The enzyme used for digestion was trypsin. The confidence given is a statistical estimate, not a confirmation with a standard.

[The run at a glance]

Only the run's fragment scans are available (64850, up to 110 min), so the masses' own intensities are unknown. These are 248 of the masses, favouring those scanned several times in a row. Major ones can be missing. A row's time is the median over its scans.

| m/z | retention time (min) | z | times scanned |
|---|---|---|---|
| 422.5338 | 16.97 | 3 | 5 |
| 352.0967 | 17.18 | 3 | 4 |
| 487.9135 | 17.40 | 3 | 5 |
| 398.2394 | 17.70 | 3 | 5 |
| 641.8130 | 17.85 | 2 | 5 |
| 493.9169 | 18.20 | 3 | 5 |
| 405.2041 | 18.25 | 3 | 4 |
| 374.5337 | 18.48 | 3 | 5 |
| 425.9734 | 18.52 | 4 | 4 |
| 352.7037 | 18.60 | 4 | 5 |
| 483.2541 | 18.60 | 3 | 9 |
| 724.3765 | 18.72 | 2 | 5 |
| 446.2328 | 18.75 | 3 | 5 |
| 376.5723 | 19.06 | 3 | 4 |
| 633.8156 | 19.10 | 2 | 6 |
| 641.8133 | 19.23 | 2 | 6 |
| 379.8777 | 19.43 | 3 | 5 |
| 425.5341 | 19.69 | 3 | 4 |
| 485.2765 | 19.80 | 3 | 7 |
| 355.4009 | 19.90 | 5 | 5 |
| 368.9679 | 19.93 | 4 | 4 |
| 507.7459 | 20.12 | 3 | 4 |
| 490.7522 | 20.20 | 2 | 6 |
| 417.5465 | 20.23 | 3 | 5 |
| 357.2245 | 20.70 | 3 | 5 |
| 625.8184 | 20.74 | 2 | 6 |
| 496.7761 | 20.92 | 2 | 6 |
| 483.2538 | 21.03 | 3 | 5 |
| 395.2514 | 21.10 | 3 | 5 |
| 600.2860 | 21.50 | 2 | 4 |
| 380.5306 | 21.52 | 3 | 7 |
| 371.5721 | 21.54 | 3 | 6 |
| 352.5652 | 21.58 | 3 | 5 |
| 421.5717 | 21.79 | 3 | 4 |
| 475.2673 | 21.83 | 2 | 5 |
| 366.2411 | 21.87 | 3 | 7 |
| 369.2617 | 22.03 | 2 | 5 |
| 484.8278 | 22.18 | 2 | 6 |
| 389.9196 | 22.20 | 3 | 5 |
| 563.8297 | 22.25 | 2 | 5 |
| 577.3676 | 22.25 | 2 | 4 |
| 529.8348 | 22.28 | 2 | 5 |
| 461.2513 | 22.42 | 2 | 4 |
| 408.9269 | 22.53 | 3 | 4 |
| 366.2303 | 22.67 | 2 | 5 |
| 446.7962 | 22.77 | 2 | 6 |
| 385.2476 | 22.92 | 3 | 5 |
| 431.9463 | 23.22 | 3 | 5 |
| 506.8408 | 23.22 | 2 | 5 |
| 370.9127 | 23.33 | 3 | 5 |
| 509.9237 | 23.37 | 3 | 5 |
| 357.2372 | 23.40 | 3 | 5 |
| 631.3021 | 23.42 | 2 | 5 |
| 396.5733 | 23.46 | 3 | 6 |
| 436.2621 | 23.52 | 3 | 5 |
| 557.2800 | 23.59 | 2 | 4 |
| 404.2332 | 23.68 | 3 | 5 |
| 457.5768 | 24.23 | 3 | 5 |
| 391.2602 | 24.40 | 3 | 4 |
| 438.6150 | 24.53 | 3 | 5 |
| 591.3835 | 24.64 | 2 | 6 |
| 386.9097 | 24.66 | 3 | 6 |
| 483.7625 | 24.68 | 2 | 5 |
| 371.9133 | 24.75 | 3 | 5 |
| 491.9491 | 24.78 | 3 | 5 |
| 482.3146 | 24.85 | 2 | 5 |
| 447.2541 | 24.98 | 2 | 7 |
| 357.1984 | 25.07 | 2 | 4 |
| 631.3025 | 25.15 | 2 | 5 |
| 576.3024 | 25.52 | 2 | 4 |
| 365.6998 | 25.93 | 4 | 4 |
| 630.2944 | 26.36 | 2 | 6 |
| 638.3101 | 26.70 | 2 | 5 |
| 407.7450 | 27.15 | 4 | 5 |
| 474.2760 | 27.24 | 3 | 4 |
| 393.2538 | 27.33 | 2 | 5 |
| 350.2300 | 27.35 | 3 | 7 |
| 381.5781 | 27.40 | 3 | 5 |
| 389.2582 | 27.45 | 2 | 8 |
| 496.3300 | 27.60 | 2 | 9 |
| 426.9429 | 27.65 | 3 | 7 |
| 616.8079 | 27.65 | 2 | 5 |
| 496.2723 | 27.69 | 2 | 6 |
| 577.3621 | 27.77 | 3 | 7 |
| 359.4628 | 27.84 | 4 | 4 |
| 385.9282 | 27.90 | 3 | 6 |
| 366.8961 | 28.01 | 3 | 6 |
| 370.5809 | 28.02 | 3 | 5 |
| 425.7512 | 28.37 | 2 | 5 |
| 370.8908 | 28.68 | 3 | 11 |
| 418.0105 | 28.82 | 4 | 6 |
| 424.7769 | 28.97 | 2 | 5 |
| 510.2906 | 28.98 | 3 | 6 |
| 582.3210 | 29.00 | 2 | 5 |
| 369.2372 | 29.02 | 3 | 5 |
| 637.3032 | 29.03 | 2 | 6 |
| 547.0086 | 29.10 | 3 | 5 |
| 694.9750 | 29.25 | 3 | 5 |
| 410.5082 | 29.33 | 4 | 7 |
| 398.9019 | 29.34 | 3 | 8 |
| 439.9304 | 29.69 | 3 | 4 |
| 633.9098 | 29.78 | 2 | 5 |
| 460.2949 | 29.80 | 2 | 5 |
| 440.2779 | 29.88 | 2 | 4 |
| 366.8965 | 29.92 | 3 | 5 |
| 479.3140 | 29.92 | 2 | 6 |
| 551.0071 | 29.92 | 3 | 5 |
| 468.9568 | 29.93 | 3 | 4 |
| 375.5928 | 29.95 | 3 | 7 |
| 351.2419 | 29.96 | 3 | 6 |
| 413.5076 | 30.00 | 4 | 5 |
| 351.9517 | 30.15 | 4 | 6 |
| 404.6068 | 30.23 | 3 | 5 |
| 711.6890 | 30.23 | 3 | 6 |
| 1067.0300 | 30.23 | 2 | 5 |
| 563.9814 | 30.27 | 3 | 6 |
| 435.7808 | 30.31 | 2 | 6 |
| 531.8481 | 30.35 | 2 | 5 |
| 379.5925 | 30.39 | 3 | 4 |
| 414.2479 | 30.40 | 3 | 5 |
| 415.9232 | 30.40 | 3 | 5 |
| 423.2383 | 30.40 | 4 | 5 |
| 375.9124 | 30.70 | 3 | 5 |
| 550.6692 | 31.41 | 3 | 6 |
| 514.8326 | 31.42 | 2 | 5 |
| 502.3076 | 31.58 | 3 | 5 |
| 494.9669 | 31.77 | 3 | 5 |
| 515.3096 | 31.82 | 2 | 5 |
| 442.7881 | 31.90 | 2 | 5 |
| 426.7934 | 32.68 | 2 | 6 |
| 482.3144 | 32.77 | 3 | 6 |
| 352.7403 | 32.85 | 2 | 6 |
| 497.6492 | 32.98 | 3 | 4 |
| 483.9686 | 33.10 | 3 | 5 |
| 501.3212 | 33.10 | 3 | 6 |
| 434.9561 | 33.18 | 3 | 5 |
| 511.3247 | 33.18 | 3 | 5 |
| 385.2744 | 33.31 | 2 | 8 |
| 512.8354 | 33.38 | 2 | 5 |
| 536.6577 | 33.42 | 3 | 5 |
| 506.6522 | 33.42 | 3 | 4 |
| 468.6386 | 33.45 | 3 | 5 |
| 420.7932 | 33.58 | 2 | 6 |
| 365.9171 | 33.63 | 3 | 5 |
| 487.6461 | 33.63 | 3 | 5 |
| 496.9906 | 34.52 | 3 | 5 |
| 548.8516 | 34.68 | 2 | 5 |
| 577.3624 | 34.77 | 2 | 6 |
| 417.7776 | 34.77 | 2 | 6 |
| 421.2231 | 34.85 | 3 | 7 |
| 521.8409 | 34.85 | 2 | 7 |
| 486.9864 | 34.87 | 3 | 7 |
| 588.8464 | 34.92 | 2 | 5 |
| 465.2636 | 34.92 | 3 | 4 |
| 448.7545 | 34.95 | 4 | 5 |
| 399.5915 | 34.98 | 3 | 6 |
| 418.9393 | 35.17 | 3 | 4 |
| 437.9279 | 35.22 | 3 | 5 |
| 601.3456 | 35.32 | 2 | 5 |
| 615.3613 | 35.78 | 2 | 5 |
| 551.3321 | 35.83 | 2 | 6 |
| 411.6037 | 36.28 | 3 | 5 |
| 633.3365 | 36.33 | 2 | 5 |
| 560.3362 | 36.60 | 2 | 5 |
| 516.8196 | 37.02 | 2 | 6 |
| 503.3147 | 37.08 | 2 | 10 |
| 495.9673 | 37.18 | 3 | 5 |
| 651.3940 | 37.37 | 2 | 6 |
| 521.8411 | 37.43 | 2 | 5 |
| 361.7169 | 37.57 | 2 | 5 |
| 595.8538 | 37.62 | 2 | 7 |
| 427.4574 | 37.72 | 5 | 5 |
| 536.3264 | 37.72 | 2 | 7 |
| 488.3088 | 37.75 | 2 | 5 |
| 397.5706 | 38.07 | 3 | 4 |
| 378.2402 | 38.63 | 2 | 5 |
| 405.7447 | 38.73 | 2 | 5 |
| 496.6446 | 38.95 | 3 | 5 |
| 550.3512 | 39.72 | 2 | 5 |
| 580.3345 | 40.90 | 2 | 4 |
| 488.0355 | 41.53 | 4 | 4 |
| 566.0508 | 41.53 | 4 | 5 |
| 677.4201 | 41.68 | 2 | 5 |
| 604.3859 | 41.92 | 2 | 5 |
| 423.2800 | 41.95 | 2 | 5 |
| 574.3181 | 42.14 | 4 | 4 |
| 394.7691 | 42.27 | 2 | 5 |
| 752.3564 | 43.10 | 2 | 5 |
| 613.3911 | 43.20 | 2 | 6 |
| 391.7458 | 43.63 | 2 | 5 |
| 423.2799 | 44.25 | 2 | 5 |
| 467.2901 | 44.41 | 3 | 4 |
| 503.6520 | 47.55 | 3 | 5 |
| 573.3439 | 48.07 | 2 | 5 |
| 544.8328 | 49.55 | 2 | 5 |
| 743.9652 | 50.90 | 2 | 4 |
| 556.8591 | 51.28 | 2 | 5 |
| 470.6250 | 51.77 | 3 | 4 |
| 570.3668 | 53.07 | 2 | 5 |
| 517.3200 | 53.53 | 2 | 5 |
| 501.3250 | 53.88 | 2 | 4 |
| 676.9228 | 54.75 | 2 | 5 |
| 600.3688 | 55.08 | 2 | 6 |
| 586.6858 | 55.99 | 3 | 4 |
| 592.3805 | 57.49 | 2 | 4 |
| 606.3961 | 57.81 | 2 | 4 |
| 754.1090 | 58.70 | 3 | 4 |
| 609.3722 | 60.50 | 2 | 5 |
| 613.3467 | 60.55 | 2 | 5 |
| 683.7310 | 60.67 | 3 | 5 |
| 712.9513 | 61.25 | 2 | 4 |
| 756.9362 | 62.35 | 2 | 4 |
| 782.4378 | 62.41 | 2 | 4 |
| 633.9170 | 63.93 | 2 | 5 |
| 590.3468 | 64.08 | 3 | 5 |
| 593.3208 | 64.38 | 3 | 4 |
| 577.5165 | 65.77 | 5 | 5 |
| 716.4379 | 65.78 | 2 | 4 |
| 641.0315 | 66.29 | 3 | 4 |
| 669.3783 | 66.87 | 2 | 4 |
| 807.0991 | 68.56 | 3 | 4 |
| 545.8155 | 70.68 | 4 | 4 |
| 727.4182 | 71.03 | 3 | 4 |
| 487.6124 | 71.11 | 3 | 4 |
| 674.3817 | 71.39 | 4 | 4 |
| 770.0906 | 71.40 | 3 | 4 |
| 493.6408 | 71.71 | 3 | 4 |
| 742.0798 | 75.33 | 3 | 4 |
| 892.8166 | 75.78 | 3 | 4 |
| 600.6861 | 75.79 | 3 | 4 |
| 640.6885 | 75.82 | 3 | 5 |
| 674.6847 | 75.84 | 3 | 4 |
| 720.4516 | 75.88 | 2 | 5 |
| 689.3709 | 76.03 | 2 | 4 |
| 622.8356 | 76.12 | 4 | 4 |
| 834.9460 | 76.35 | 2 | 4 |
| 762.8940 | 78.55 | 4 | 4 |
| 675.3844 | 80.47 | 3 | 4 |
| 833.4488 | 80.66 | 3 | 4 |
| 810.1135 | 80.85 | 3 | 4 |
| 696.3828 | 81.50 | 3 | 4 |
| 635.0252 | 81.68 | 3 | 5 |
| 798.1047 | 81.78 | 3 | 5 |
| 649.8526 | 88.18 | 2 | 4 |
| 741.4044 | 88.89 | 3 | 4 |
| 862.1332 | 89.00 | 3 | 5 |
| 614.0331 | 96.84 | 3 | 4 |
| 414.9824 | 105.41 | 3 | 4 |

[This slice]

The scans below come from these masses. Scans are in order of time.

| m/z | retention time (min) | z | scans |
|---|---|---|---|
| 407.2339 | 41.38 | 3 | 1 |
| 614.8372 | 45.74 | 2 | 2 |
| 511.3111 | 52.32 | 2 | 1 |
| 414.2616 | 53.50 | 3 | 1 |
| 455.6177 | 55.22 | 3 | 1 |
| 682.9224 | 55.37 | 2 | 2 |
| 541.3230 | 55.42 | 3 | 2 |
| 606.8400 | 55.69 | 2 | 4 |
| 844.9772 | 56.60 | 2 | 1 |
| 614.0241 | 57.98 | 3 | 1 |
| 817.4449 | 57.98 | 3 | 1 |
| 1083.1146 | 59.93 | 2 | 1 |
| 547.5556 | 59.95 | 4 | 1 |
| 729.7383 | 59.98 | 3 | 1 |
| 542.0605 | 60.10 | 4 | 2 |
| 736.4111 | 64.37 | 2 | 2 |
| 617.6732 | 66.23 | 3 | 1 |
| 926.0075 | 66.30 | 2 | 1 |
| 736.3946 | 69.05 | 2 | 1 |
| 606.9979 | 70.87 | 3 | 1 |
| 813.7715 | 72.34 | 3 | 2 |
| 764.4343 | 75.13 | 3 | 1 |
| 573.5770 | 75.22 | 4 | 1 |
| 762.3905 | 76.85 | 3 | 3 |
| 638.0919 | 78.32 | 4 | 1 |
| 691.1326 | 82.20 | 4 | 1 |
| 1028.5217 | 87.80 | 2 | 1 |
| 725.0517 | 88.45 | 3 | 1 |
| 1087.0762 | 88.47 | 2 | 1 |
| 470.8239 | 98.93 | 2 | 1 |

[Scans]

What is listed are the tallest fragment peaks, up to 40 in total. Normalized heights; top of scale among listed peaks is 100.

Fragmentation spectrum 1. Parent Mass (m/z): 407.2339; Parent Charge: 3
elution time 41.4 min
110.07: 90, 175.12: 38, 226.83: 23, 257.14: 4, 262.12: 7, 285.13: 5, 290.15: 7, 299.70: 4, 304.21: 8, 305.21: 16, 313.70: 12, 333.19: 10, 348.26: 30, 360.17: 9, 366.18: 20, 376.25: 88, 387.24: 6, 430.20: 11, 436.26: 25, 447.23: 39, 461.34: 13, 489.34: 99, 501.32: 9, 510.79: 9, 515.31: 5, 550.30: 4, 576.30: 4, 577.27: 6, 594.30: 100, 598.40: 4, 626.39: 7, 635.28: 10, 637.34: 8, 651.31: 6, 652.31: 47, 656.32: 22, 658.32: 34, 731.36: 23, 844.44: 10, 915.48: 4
Explained peaks: y1 = 175.12; y3 = 333.19; y4 = 447.23; y5 = 594.30; y6 = 731.36; y6^2 = 366.18; y7 = 844.44; b1 = 376.25; b2 = 489.34; b3 = 626.39; b3^2 = 313.70; b4^2 = 387.24; y4-NH3 = 430.20; y5-NH3 = 577.27; a1 = 348.26; a2 = 461.34; a3 = 598.40; int(HF-CO) = 257.14; int(FN) = 262.12; int(HF) = 285.13; imm(H) = 110.07; cleaved tag = 305.21
Rank 1: (+304.21)-AIHFNSAR (confidence 99%)

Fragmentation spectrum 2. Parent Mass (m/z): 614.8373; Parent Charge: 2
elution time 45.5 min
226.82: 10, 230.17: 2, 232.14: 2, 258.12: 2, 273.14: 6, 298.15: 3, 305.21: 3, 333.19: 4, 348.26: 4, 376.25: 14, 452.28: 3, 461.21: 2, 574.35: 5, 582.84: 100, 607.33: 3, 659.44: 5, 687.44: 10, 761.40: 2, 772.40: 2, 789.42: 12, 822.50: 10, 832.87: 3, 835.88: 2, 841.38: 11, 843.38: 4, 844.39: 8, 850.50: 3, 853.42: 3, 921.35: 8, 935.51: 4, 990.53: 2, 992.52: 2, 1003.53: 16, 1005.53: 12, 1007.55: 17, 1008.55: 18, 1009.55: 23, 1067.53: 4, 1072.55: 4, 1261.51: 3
Explained peaks: y2 = 232.14; y7 = 853.42; b1 = 376.25; b3 = 574.35; b4 = 687.44; b5 = 850.50; y7-CH4SO = 789.42; a1 = 348.26; a4 = 659.44; a5 = 822.50; precursor-CH4SO^2 = 582.84; cleaved tag = 305.21
Rank 1: (+304.21)-APTIYM(+15.99)GR (confidence 90%)

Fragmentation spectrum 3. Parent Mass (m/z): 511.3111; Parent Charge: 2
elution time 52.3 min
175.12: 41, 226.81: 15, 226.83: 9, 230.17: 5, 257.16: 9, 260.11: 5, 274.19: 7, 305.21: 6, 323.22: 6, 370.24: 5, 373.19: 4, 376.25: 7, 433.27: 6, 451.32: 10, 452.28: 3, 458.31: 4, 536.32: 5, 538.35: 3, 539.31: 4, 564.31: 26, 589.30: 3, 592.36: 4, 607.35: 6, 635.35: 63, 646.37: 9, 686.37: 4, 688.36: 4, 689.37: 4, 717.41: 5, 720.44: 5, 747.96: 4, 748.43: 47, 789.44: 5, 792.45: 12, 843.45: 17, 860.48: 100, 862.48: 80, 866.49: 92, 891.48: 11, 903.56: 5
Explained peaks: y1 = 175.12; y2 = 274.19; y4 = 458.31; y6 = 646.37; b1 = 376.25; b2 = 433.27; b3 = 564.31; b4 = 635.35; b5 = 748.43; y2-NH3 = 257.16; y3-NH3 = 370.24; a3 = 536.32; a4 = 607.35; a5 = 720.44; int(GMA) = 260.11; int(GMAL) = 373.19; cleaved tag = 305.21
Rank 1: (+304.21)-AGMALVR (confidence 99%)

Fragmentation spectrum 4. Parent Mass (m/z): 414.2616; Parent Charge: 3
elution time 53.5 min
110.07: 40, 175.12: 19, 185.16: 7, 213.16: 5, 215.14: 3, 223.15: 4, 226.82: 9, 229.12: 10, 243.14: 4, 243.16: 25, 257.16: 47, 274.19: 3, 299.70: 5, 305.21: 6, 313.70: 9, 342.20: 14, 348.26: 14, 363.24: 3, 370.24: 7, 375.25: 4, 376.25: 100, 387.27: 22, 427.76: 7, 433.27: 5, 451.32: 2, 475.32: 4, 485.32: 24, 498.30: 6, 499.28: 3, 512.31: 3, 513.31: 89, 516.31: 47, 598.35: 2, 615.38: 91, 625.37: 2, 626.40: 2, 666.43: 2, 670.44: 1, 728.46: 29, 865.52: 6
Explained peaks: y1 = 175.12; y2 = 274.19; y3 = 387.27; y4 = 516.31; y5 = 615.38; y6 = 728.46; y7 = 865.52; y7^2 = 433.27; b1 = 376.25; b2 = 513.31; b2^2 = 257.16; b3 = 626.40; b3^2 = 313.70; b4^2 = 363.24; b5^2 = 427.76; y3-NH3 = 370.24; y4-H2O = 498.30; y4-NH3 = 499.28; y5-NH3 = 598.35; a1 = 348.26; a2 = 485.32; int(IV-CO) = 185.16; int(IV) = 213.16; int(EL-CO) = 215.14; int(VE) = 229.12; int(EL) = 243.14; int(IVE) = 342.20; imm(H) = 110.07; cleaved tag = 305.21
Rank 1: (+304.21)-AHIVELVR (confidence 99%)

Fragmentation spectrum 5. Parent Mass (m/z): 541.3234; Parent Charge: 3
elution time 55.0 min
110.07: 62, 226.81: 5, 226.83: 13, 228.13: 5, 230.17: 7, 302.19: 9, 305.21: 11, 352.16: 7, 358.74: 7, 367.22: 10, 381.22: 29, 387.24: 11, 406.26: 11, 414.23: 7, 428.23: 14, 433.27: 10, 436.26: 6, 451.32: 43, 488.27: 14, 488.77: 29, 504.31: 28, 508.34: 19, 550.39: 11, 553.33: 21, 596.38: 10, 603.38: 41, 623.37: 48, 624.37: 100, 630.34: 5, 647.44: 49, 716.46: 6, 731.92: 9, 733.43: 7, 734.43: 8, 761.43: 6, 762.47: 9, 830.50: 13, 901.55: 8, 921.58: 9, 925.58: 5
Explained peaks: y1 = 451.32; y2 = 550.39; y3 = 647.44; y4 = 762.47; b1 = 406.26; b2 = 553.33; b3 = 624.37; b4 = 761.43; b4^2 = 381.22; b6^2 = 488.27; a3 = 596.38; int(HVD) = 352.16; imm(H) = 110.07; cleaved tag = 305.21
Rank 1: (+304.21)-TFAHVDPVK(+304.21) (confidence 99%)

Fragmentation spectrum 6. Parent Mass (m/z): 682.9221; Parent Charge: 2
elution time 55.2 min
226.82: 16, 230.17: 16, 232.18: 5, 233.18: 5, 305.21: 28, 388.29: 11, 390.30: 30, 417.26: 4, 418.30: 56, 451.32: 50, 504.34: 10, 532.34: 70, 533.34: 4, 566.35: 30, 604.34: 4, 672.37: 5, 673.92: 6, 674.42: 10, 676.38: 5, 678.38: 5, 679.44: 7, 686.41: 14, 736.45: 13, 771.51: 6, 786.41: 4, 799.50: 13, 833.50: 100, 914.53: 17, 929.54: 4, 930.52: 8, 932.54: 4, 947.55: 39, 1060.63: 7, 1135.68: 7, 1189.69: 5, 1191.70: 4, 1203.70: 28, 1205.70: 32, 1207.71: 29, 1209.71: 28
Explained peaks: y1 = 451.32; y2 = 566.35; y3 = 679.44; y4 = 736.45; y5 = 833.50; y5^2 = 417.26; y6 = 947.55; b1 = 418.30; b2 = 532.34; b4 = 686.41; b5 = 799.50; b6 = 914.53; y6-H2O = 929.54; y6-NH3 = 930.52; a1 = 390.30; a2 = 504.34; a5 = 771.51; precursor-H2O^2 = 673.92; cleaved tag = 305.21
Rank 1: (+304.21)-INPGIDK(+304.21) (confidence 99%)

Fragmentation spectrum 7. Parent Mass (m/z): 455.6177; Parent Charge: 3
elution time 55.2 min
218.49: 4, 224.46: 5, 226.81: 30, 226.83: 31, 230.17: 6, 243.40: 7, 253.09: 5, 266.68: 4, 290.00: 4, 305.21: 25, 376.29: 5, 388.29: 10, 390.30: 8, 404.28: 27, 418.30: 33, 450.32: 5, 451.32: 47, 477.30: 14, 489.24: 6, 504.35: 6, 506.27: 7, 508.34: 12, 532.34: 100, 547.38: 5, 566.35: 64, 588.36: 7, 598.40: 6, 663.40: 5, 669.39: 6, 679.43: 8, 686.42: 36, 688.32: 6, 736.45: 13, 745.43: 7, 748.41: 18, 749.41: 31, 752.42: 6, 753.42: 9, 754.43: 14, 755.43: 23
The same neutral mass as scan 6, in a different charge state and at about the same time. Shared peaks include scan 6's b1, b2, b4, y1, y2, y3 and y4.
Explained peaks: y1 = 451.32; y2 = 566.35; y3 = 679.43; y4 = 736.45; b1 = 418.30; b2 = 532.34; b4 = 686.42; b4-NH3 = 669.39; a1 = 390.30; a2 = 504.35; cleaved tag = 305.21
Rank 1: (+304.21)-INPGIDK(+304.21) (confidence 99%)

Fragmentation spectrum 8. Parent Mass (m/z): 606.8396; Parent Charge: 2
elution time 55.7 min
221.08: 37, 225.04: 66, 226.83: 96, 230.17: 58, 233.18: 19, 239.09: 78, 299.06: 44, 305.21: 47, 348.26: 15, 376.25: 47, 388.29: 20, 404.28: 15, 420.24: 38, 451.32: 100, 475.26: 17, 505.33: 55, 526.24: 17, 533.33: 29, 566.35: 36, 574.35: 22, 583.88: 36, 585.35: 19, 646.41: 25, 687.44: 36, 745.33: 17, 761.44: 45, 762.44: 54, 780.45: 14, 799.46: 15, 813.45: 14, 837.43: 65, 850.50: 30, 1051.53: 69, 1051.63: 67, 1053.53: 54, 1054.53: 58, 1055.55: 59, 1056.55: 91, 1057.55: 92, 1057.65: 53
Compared with scan 2, this peptide measures about 16.00 Da lighter. Shared peaks include that scan's b1, b3, b4 and b5. Shifted by that mass: that scan's y7 to 837.43.
Explained peaks: y4 = 526.24; y7 = 837.43; b1 = 376.25; b3 = 574.35; b4 = 687.44; b5 = 850.50; a1 = 348.26; cleaved tag = 305.21
Rank 1: (+304.21)-APTIYMGR (confidence 90%)

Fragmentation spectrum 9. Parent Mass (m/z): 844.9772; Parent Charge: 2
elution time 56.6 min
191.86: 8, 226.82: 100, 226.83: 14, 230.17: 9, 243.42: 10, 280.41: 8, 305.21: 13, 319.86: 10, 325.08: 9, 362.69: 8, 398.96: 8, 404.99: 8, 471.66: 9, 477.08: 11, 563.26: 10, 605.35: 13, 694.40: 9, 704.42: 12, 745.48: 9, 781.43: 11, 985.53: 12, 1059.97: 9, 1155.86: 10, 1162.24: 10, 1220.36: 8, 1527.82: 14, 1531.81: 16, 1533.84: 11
Explained peaks: y4 = 694.40; y5 = 781.43; y7 = 985.53; b3 = 605.35; b4 = 704.42; cleaved tag = 305.21
Rank 1: (+304.21)-SVNVGFSGGEK(+304.21) (confidence 90%)

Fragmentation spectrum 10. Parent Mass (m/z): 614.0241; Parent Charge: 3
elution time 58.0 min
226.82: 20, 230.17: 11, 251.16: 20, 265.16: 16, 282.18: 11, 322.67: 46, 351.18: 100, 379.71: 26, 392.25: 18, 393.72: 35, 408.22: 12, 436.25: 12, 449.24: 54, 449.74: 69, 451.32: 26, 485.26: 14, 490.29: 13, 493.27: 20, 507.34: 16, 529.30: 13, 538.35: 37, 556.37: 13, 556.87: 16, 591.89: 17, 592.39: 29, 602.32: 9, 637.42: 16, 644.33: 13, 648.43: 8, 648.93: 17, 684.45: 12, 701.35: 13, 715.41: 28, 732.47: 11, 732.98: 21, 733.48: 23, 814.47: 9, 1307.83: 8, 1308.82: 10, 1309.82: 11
Explained peaks: y1 = 451.32; y2 = 538.35; y3 = 637.42; b2 = 490.29; b4 = 715.41; b5 = 814.47
Rank 1: (+304.21)-QGPQVAGNFVSK(+304.21) (confidence 90%)

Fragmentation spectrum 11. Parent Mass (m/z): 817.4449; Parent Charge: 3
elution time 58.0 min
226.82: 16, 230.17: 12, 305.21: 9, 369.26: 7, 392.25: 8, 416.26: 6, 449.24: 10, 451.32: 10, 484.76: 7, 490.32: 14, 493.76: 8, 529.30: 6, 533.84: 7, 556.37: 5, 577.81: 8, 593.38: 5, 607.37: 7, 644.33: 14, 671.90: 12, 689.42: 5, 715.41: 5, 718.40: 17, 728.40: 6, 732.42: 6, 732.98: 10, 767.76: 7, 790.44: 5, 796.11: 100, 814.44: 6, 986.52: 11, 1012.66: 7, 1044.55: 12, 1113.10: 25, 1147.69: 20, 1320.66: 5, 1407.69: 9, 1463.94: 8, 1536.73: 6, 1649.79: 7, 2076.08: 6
Explained peaks: y4 = 416.26; b1^2 = 369.26; b3^2 = 490.32; b4^2 = 533.84; b5^2 = 607.37; b6^2 = 671.90; b7^2 = 715.41; y7-CH4SO = 728.40; y12-CH4SO = 1320.66; y13-CH4SO = 1407.69; y14-CH4SO = 1536.73; b13-H2O^2 = 1044.55; precursor-CH4SO^3 = 796.11; cleaved tag = 305.21
Rank 1: (+304.21)-K(+304.21)LESFESTQTQM(+15.99)AGLR (confidence 90%)
Probably mixed in: (+304.21)-SHDGLTAPAIAVEK(+304.21)K(+304.21), charge 3, m/z 817.16; its peaks: y1 = 451.32; b2 = 529.30; b3 = 644.33; b5 = 814.44; b7 = 986.52; y3 = 1012.66; y8 = 1463.94

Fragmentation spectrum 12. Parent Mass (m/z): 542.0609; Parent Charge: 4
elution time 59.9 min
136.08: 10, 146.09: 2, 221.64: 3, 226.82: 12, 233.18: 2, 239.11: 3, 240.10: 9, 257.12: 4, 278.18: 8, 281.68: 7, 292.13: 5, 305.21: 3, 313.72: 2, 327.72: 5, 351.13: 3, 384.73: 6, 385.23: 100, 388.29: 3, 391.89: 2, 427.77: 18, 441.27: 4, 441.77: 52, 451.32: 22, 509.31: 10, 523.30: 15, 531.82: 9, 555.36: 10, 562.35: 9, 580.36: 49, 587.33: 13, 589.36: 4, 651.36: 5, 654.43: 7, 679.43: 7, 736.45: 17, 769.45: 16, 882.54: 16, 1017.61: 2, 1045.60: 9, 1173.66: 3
Explained peaks: y1 = 451.32; y2 = 580.36; y3 = 679.43; y4 = 736.45; b1^2 = 221.64; b2 = 555.36; b2^2 = 278.18; b3 = 654.43; b3^2 = 327.72; b4 = 769.45; b4^2 = 385.23; b5 = 882.54; b5^2 = 441.77; b6 = 1045.60; b6^2 = 523.30; b7 = 1173.66; b7^2 = 587.33; b8^2 = 651.36; y2-H2O = 562.35; y2-H2O^2 = 281.68; a6 = 1017.61; int(QQ) = 257.12; int(YQ) = 292.13; int(LVDL) = 441.27; imm(Y) = 136.08; cleaved tag = 305.21
Rank 1: (+304.21)-HLVDLYQQQGVEK(+304.21) (confidence 99%)

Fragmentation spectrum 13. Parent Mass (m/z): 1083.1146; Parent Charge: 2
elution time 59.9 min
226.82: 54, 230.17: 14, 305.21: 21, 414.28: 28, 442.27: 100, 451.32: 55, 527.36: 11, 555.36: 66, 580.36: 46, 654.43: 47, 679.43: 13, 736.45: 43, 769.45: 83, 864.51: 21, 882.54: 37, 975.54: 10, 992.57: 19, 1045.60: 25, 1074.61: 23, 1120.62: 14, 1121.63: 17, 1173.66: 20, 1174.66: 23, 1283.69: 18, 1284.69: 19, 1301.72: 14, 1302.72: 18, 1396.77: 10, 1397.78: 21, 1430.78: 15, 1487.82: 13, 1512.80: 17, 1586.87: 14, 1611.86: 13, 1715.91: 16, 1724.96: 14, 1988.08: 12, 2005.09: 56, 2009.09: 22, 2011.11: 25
The same neutral mass as scan 12, at another charge and at about the same time. The peaks in common include that scan's b4, b5, b6, b7, y1, y2, y3 and y4.
Explained peaks: y1 = 451.32; y2 = 580.36; y3 = 679.43; y4 = 736.45; y5 = 864.51; y6 = 992.57; y7 = 1120.62; y8 = 1283.69; y9 = 1396.77; b1 = 442.27; b2 = 555.36; b3 = 654.43; b4 = 769.45; b5 = 882.54; b6 = 1045.60; b7 = 1173.66; b8 = 1301.72; y6-NH3 = 975.54; b8-NH3 = 1284.69; a1 = 414.28; a2 = 527.36; precursor-NH3^2 = 1074.61; cleaved tag = 305.21; y7 isotope = 1121.63; b7 isotope = 1174.66; b8 isotope = 1302.72
Rank 1: (+304.21)-HLVDLYQQQGVEK(+304.21) (confidence 99%)

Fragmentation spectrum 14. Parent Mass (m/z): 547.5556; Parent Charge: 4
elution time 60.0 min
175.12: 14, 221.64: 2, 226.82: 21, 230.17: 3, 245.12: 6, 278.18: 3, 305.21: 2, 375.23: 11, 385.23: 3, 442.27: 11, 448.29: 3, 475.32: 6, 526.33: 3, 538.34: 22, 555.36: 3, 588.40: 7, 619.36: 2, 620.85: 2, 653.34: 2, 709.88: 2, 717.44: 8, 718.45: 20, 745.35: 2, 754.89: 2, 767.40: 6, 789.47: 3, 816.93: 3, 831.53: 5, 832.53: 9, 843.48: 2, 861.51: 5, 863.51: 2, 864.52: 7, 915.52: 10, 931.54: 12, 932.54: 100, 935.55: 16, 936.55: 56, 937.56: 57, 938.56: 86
Explained peaks: none made
Rank 1: none found

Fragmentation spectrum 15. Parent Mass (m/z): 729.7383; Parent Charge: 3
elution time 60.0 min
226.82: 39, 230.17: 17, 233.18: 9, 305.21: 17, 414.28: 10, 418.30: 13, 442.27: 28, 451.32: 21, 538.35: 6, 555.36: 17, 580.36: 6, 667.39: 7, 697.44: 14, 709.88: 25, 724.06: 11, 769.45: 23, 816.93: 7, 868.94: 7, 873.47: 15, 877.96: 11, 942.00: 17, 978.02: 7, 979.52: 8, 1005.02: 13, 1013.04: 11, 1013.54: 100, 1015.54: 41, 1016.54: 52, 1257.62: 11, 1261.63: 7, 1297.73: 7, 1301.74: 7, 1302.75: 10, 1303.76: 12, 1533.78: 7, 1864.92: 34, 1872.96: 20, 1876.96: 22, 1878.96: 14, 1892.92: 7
Compared with scan 13, this peptide measures about 21.98 Da heavier. Recurring here: that scan's b1, b2, b4 and y1.
Explained peaks: y1 = 451.32; y9^2 = 709.88; y10 = 1533.78; y11^2 = 816.93; y12^2 = 873.47; b1 = 442.27; b2 = 555.36; b4 = 769.45; b12^2 = 868.94; a1 = 414.28; precursor-NH3^3 = 724.06; cleaved tag = 305.21
Rank 1: (+304.21)-HLVDLYQQQGVEK(+304.21), carrying a sodium ion in place of a proton (+21.982 Da) at an undetermined site (confidence 90%)

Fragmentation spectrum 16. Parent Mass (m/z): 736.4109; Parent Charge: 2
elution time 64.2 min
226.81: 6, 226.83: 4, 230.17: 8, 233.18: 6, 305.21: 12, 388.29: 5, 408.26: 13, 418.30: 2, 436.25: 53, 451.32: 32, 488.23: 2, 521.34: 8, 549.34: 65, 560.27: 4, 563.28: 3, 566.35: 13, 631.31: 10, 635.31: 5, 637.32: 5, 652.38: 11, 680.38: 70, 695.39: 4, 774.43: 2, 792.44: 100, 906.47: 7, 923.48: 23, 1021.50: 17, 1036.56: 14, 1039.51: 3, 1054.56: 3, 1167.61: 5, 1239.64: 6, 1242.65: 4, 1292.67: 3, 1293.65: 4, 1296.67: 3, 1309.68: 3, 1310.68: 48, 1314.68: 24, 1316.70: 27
Explained peaks: y1 = 451.32; y2 = 566.35; y3 = 695.39; y4 = 792.44; y5 = 923.48; y6 = 1036.56; b1 = 436.25; b2 = 549.34; b3 = 680.38; b5 = 906.47; b6 = 1021.50; y4-H2O = 774.43; a1 = 408.26; a2 = 521.34; a3 = 652.38; cleaved tag = 305.21
Rank 1: (+304.21)-MLMPEDK(+304.21) (confidence 99%)

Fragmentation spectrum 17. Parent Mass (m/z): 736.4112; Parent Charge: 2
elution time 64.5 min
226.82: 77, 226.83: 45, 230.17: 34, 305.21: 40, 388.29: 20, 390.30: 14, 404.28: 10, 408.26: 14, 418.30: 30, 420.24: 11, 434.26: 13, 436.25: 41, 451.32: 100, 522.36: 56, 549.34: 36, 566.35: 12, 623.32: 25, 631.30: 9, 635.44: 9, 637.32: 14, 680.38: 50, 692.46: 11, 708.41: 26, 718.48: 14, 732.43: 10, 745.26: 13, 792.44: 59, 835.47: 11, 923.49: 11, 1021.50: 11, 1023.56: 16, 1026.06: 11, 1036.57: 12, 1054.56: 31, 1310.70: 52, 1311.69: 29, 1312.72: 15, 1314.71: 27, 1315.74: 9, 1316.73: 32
Same precursor as scan 16 and at about the same time. Shared peaks include scan 16's b2, b3, b6, y1, y2, y4, y5 and y6.
Explained peaks: y1 = 451.32; y2 = 566.35; y4 = 792.44; y5 = 923.49; y6 = 1036.57; b1 = 436.25; b2 = 549.34; b3 = 680.38; b6 = 1021.50; a1 = 408.26; cleaved tag = 305.21
Rank 1: (+304.21)-MLMPEDK(+304.21) (confidence 98%)

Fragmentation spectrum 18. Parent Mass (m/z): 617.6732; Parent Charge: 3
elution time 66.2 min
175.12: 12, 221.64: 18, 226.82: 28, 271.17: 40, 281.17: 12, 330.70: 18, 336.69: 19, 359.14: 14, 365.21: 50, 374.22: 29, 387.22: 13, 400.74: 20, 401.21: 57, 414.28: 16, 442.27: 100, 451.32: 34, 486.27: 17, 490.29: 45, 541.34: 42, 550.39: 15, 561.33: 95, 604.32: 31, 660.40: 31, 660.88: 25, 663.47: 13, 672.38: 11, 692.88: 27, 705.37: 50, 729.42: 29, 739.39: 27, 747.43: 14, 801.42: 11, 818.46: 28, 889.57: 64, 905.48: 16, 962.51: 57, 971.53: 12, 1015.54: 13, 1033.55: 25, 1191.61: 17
Explained peaks: y1 = 175.12; y5 = 604.32; y6 = 705.37; y8 = 905.48; y9 = 962.51; y12 = 1191.61; b2 = 490.29; b3 = 561.33; b4 = 660.40; b5 = 747.43; y2-NH3 = 271.17; y7-NH3 = 801.42; y7-NH3^2 = 401.21; b5-H2O = 729.42; b9-H2O = 1015.54
Rank 1: (+304.21)-GQAVSAAGSLTGQMLR (confidence 99%)
Probably mixed in: (+304.21)-HVMELGIPNM(+15.99)HPELVK(+304.21), charge 4, m/z 617.85; its peaks: y1 = 451.32; b2 = 541.34; y2 = 550.39; y3 = 663.47; b3 = 672.38; y5 = 889.57; b6 = 971.53

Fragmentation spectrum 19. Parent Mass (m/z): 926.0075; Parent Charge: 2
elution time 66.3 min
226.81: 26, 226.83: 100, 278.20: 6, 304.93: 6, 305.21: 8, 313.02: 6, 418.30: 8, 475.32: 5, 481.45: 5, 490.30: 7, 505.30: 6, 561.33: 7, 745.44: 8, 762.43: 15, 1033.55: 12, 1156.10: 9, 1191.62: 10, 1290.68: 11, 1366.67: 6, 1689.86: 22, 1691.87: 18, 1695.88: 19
The same neutral mass as scan 18, in a different charge state and at about the same time. Shared peaks include scan 18's b2, b3 and y12.
Explained peaks: y12 = 1191.62; y13 = 1290.68; b2 = 490.30; b3 = 561.33; b9 = 1033.55; cleaved tag = 305.21
Rank 1: (+304.21)-GQAVSAAGSLTGQMLR (confidence 90%)

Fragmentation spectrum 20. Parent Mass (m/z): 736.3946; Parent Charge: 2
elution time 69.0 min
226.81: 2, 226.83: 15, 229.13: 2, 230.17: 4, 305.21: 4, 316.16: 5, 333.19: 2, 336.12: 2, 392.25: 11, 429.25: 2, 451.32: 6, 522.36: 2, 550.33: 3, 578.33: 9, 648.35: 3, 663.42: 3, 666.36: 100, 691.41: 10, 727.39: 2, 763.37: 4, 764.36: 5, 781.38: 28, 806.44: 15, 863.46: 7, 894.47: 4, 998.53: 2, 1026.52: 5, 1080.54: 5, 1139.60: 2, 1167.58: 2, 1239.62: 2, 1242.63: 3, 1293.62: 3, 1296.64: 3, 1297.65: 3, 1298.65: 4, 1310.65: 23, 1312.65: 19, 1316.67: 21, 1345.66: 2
Explained peaks: y3 = 333.19; y6 = 666.36; y7 = 781.38; y8 = 894.47; y9 = 1080.54; b1 = 392.25; b2 = 578.33; b3 = 691.41; b4 = 806.44; b5 = 863.46; b6 = 1026.52; b7 = 1139.60; y2-NH3 = 229.13; y3-NH3 = 316.16; y4-NH3 = 429.25; y6-H2O = 648.35; y7-H2O = 763.37; y7-NH3 = 764.36; a2 = 550.33; a3 = 663.42; a6 = 998.53; precursor-H2O^2 = 727.39; int(N(+0.98)GY) = 336.12; cleaved tag = 305.21
Rank 1: (+304.21)-SWIN(+0.98)GYLSAR (confidence 99%)

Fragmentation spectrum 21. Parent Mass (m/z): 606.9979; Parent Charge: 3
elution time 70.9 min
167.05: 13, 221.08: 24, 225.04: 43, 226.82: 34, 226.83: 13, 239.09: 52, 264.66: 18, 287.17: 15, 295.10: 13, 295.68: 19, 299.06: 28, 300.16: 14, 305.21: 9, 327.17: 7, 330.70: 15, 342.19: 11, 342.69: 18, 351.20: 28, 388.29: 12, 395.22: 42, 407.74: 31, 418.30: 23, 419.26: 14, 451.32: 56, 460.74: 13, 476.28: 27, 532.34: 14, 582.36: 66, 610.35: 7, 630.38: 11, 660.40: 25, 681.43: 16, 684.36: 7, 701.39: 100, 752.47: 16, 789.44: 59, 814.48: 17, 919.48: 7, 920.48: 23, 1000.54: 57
Explained peaks: y1 = 451.32; y2 = 582.36; y3 = 681.43; y4 = 752.47; b1 = 418.30; b2 = 532.34; b3 = 660.40; b4 = 789.44; b5 = 920.48; cleaved tag = 305.21
Rank 1: (+304.21)-LNQEMM(+15.99)AVMK(+304.21) (confidence 99%)

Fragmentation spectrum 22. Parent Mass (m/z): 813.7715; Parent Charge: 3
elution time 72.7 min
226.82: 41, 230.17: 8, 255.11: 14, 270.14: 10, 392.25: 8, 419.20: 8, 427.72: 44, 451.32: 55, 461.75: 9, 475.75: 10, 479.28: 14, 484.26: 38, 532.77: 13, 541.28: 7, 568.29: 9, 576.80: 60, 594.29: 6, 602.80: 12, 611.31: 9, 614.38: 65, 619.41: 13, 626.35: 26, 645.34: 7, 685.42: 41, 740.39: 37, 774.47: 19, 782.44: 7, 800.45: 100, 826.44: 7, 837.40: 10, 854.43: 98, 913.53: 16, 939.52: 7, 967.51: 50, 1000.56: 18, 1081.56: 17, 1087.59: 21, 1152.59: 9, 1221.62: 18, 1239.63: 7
Explained peaks: y1 = 451.32; y2 = 614.38; y3 = 685.42; y4 = 800.45; y5 = 913.53; y6 = 1000.56; y7 = 1087.59; b1 = 392.25; b2 = 479.28; b3 = 626.35; b4 = 740.39; b5 = 854.43; b6 = 967.51; b7 = 1081.56; b8 = 1152.59; b9 = 1239.63; y4-H2O = 782.44; b5-NH3 = 837.40; b9-H2O = 1221.62; a5 = 826.44; a6 = 939.52
Rank 1: (+304.21)-SSFNNINASISSIN(+0.98)AYK(+304.21) (confidence 99%)

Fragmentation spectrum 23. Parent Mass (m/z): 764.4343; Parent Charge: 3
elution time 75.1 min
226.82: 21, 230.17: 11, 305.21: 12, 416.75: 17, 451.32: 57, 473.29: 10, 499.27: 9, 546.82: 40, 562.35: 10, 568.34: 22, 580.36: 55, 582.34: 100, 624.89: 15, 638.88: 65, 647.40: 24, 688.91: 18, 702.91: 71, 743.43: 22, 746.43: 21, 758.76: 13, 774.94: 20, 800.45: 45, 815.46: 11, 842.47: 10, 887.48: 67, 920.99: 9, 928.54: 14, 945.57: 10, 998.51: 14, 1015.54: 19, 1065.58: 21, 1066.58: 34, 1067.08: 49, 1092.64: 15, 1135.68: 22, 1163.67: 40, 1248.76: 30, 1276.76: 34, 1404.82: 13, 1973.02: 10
Explained peaks: y1 = 451.32; y2 = 580.36; y3 = 743.43; y4 = 800.45; y5 = 887.48; y6 = 1015.54; b4^2 = 416.75; b5 = 945.57; b5^2 = 473.29; b6 = 1092.64; b6^2 = 546.82; b7 = 1163.67; b7^2 = 582.34; b8 = 1276.76; b8^2 = 638.88; b9 = 1404.82; b9^2 = 702.91; b10^2 = 746.43; b11^2 = 774.94; b13^2 = 920.99; y2-H2O = 562.35; y6-NH3 = 998.51; y6-H2O^2 = 499.27; b4-NH3 = 815.46; b5-NH3 = 928.54; a7 = 1135.68; a8 = 1248.76; precursor-NH3^3 = 758.76; cleaved tag = 305.21
Rank 1: (+304.21)-IREEIFALQSGYEK(+304.21) (confidence 99%)

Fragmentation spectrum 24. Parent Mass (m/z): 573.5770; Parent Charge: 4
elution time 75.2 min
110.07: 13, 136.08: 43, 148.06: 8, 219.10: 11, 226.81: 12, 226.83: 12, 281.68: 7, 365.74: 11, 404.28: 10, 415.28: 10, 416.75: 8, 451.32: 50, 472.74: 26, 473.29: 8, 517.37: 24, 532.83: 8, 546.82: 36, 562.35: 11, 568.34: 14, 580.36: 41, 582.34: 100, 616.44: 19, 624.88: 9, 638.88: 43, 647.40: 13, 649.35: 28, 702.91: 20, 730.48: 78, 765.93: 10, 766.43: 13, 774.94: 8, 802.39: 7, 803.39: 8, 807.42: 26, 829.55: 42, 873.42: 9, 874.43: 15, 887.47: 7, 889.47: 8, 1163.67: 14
The same neutral mass as scan 23, in a different charge state and at about the same time. The peaks in common include that scan's b7, b7^2, b8^2, b9^2, b11^2, y1, y2 and y5.
Explained peaks: y1 = 451.32; y2 = 580.36; y5 = 887.47; b4^2 = 416.75; b5^2 = 473.29; b6^2 = 546.82; b7 = 1163.67; b7^2 = 582.34; b8^2 = 638.88; b9^2 = 702.91; b11^2 = 774.94; y2-H2O = 562.35; y2-H2O^2 = 281.68; b11-H2O^2 = 765.93; b11-NH3^2 = 766.43; imm(Y) = 136.08
Rank 1: (+304.21)-IREEIFALQSGYEK(+304.21) (confidence 99%)

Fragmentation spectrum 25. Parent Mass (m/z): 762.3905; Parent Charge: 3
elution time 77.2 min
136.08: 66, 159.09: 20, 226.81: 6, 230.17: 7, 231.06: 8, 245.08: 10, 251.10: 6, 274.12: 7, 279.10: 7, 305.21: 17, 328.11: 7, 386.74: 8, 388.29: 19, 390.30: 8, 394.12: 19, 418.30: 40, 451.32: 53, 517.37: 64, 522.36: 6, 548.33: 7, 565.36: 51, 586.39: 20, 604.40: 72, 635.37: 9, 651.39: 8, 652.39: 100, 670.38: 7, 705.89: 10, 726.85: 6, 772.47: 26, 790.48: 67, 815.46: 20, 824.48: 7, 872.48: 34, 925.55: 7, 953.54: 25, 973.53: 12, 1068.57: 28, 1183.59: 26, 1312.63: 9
Explained peaks: y1 = 451.32; y2 = 565.36; y3 = 652.39; y4 = 815.46; y5 = 872.48; y6 = 973.53; b1 = 418.30; b2 = 517.37; b3 = 604.40; b4 = 790.48; b5 = 953.54; b6 = 1068.57; b7 = 1183.59; b8 = 1312.63; y2-NH3 = 548.33; y3-NH3 = 635.37; b3-H2O = 586.39; b4-H2O = 772.47; a1 = 390.30; a5 = 925.55; int(DN(+0.98)) = 231.06; int(N(+0.98)E) = 245.08; int(YS) = 251.10; int(SW) = 274.12; int(YD) = 279.10; int(YDN(+0.98)) = 394.12; imm(Y) = 136.08; imm(W) = 159.09; cleaved tag = 305.21
Rank 1: (+304.21)-LVSWYDN(+0.98)ETGYSNK(+304.21) (confidence 99%)

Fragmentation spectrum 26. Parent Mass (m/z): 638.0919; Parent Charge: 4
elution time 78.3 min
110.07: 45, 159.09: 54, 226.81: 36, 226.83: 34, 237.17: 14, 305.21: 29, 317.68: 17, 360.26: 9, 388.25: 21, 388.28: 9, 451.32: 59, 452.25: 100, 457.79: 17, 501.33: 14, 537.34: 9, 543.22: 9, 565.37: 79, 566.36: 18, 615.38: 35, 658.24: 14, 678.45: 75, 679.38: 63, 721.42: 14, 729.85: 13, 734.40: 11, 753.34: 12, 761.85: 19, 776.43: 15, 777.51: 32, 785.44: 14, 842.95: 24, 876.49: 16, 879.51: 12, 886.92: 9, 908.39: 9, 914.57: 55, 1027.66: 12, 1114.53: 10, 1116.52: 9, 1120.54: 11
Explained peaks: y1 = 451.32; y3 = 678.45; y4 = 777.51; y5 = 914.57; y5^2 = 457.79; y6 = 1027.66; y10^2 = 785.44; y11^2 = 842.95; b1 = 452.25; b3 = 679.38; b9^2 = 761.85; b11^2 = 886.92; y10-H2O^2 = 776.43; b2-CH4SO = 501.33; b3-CH4SO = 615.38; b9-NH3^2 = 753.34; a2 = 537.34; int(EFEH) = 543.22; imm(H) = 110.07; imm(W) = 159.09; cleaved tag = 305.21
Rank 1: (+304.21)-M(+15.99)INWDEFEHIHVINK(+304.21) (confidence 99%)

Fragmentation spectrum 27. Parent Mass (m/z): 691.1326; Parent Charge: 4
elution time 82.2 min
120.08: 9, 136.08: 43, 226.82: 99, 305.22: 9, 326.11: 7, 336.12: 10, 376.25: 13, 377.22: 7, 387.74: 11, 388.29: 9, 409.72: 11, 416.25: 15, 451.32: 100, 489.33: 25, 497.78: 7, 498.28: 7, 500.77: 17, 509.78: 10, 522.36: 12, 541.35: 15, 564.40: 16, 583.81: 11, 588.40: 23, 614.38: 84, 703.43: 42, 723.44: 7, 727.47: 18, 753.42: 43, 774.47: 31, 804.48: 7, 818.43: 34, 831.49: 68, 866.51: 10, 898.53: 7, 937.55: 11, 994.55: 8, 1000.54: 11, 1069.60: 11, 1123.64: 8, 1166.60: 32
Explained peaks: y1 = 451.32; y2 = 614.38; y3 = 727.47; y5 = 898.53; y7 = 1069.60; b1 = 376.25; b2 = 489.33; b3 = 588.40; b4 = 703.43; b5 = 774.47; b6 = 831.49; b7 = 994.55; b9 = 1166.60; y6-NH3^2 = 498.28; int(GYD) = 336.12; imm(Y) = 136.08; cleaved tag = 305.22
Rank 1: (+304.21)-ALVDAGYDGIVSAGVGNGNLYK(+304.21) (confidence 99%)

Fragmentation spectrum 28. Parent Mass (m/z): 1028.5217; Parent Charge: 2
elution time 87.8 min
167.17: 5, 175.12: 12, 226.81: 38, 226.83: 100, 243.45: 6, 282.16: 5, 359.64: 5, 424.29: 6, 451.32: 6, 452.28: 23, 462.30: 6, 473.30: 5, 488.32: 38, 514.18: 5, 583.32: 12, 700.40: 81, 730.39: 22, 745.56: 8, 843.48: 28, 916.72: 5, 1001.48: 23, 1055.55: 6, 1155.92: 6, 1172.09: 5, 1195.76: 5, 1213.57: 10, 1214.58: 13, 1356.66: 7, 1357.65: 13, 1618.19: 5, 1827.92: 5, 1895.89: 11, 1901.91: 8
Explained peaks: y1 = 175.12; y4 = 488.32; y6 = 700.40; y9 = 1001.48; y11 = 1213.57; b1 = 452.28; b2 = 583.32; b3 = 730.39; b4 = 843.48; b6 = 1055.55; b9 = 1356.66; a1 = 424.29; int(PDGED) = 514.18; y11 isotope = 1214.58
Rank 1: (+304.21)-FMFLPDGEDPDTLVR (confidence 99%)

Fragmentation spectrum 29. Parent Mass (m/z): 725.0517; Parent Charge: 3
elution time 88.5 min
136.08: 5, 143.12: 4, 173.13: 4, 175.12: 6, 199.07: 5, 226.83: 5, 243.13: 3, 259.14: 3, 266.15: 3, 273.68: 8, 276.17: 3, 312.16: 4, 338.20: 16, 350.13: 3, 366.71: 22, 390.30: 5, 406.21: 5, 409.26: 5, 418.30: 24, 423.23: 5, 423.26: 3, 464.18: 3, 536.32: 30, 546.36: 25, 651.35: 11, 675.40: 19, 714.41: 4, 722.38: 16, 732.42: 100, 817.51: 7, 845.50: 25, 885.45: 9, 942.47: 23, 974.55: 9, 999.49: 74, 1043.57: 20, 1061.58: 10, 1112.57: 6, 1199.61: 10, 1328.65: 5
Explained peaks: y1 = 175.12; y2 = 276.17; y3 = 423.23; y4 = 536.32; y5 = 651.35; y6 = 722.38; y7 = 885.45; y8 = 942.47; y9 = 999.49; y10 = 1112.57; y11 = 1199.61; y12 = 1328.65; b1 = 418.30; b2 = 546.36; b3 = 675.40; b4 = 732.42; b5 = 845.50; b6 = 974.55; b7 = 1061.58; y2-NH3 = 259.14; y3-NH3 = 406.21; b4-H2O = 714.41; b7-H2O = 1043.57; a1 = 390.30; a5 = 817.51; int(IE) = 243.13; int(YAD) = 350.13; imm(Y) = 136.08
Rank 1: (+304.21)-IQEGIESLGGYADIFTR (confidence 99%)

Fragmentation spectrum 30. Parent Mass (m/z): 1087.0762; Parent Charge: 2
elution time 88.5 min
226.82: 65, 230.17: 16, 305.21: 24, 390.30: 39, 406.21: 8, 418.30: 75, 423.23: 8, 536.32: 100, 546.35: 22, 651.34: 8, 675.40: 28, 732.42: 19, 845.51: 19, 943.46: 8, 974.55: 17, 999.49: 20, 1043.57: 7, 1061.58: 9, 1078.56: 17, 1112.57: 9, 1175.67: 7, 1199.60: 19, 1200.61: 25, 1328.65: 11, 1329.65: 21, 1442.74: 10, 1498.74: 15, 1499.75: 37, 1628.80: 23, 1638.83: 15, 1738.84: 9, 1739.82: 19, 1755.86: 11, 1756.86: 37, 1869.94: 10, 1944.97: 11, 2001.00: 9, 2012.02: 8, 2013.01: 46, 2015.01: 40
The same neutral mass as scan 29, in a different charge state and at about the same time. Shared peaks include scan 29's b7, y3, y4, y5, y9, y10, y11 and y12.
Explained peaks: y3 = 423.23; y4 = 536.32; y5 = 651.34; y9 = 999.49; y10 = 1112.57; y11 = 1199.60; y12 = 1328.65; y14 = 1498.74; y16 = 1755.86; b1 = 418.30; b2 = 546.35; b3 = 675.40; b4 = 732.42; b5 = 845.51; b6 = 974.55; b7 = 1061.58; y3-NH3 = 406.21; b7-H2O = 1043.57; a1 = 390.30; precursor-NH3^2 = 1078.56; cleaved tag = 305.21; y11 isotope = 1200.61
Rank 1: (+304.21)-IQEGIESLGGYADIFTR (confidence 99%)

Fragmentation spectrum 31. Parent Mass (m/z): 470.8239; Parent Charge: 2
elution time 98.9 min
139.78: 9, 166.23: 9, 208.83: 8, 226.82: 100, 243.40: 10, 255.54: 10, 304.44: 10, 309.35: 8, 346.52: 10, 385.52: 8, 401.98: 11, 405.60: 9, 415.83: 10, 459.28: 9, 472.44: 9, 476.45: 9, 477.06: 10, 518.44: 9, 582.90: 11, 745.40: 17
Explained peaks: none made
Rank 1: not identified

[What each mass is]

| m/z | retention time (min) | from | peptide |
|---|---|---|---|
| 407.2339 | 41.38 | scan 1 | (+304.21)-AIHFNSAR |
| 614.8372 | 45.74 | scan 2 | (+304.21)-APTIYM(+15.99)GR |
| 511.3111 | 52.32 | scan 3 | (+304.21)-AGMALVR |
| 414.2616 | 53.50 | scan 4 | (+304.21)-AHIVELVR |
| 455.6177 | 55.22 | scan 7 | (+304.21)-INPGIDK(+304.21) |
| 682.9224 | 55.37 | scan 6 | (+304.21)-INPGIDK(+304.21) |
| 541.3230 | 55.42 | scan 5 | (+304.21)-TFAHVDPVK(+304.21) |
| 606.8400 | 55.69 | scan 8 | (+304.21)-APTIYMGR |
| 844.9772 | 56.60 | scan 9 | (+304.21)-SVNVGFSGGEK(+304.21) |
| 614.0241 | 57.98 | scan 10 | (+304.21)-QGPQVAGNFVSK(+304.21) |
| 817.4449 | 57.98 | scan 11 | (+304.21)-K(+304.21)LESFESTQTQM(+15.99)AGLR |
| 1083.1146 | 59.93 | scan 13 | (+304.21)-HLVDLYQQQGVEK(+304.21) |
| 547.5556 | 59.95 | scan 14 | unknown |
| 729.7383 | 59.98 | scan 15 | (+304.21)-HLVDLYQQQGVEK(+304.21) with a sodium ion in place of a proton (+21.982 Da); the site is not settled |
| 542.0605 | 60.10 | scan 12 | (+304.21)-HLVDLYQQQGVEK(+304.21) |
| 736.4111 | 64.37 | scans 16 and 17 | (+304.21)-MLMPEDK(+304.21) |
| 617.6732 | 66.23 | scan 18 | (+304.21)-GQAVSAAGSLTGQMLR |
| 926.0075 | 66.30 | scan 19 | (+304.21)-GQAVSAAGSLTGQMLR |
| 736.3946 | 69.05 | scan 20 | (+304.21)-SWIN(+0.98)GYLSAR |
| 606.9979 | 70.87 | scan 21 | (+304.21)-LNQEMM(+15.99)AVMK(+304.21) |
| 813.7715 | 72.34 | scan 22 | (+304.21)-SSFNNINASISSIN(+0.98)AYK(+304.21) |
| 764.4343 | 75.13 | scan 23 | (+304.21)-IREEIFALQSGYEK(+304.21) |
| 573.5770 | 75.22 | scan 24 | (+304.21)-IREEIFALQSGYEK(+304.21) |
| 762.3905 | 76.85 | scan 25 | (+304.21)-LVSWYDN(+0.98)ETGYSNK(+304.21) |
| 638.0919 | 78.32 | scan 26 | (+304.21)-M(+15.99)INWDEFEHIHVINK(+304.21) |
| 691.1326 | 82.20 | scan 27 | (+304.21)-ALVDAGYDGIVSAGVGNGNLYK(+304.21) |
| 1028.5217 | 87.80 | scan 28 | (+304.21)-FMFLPDGEDPDTLVR |
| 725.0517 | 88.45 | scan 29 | (+304.21)-IQEGIESLGGYADIFTR |
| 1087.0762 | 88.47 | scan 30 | (+304.21)-IQEGIESLGGYADIFTR |
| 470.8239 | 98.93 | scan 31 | unknown |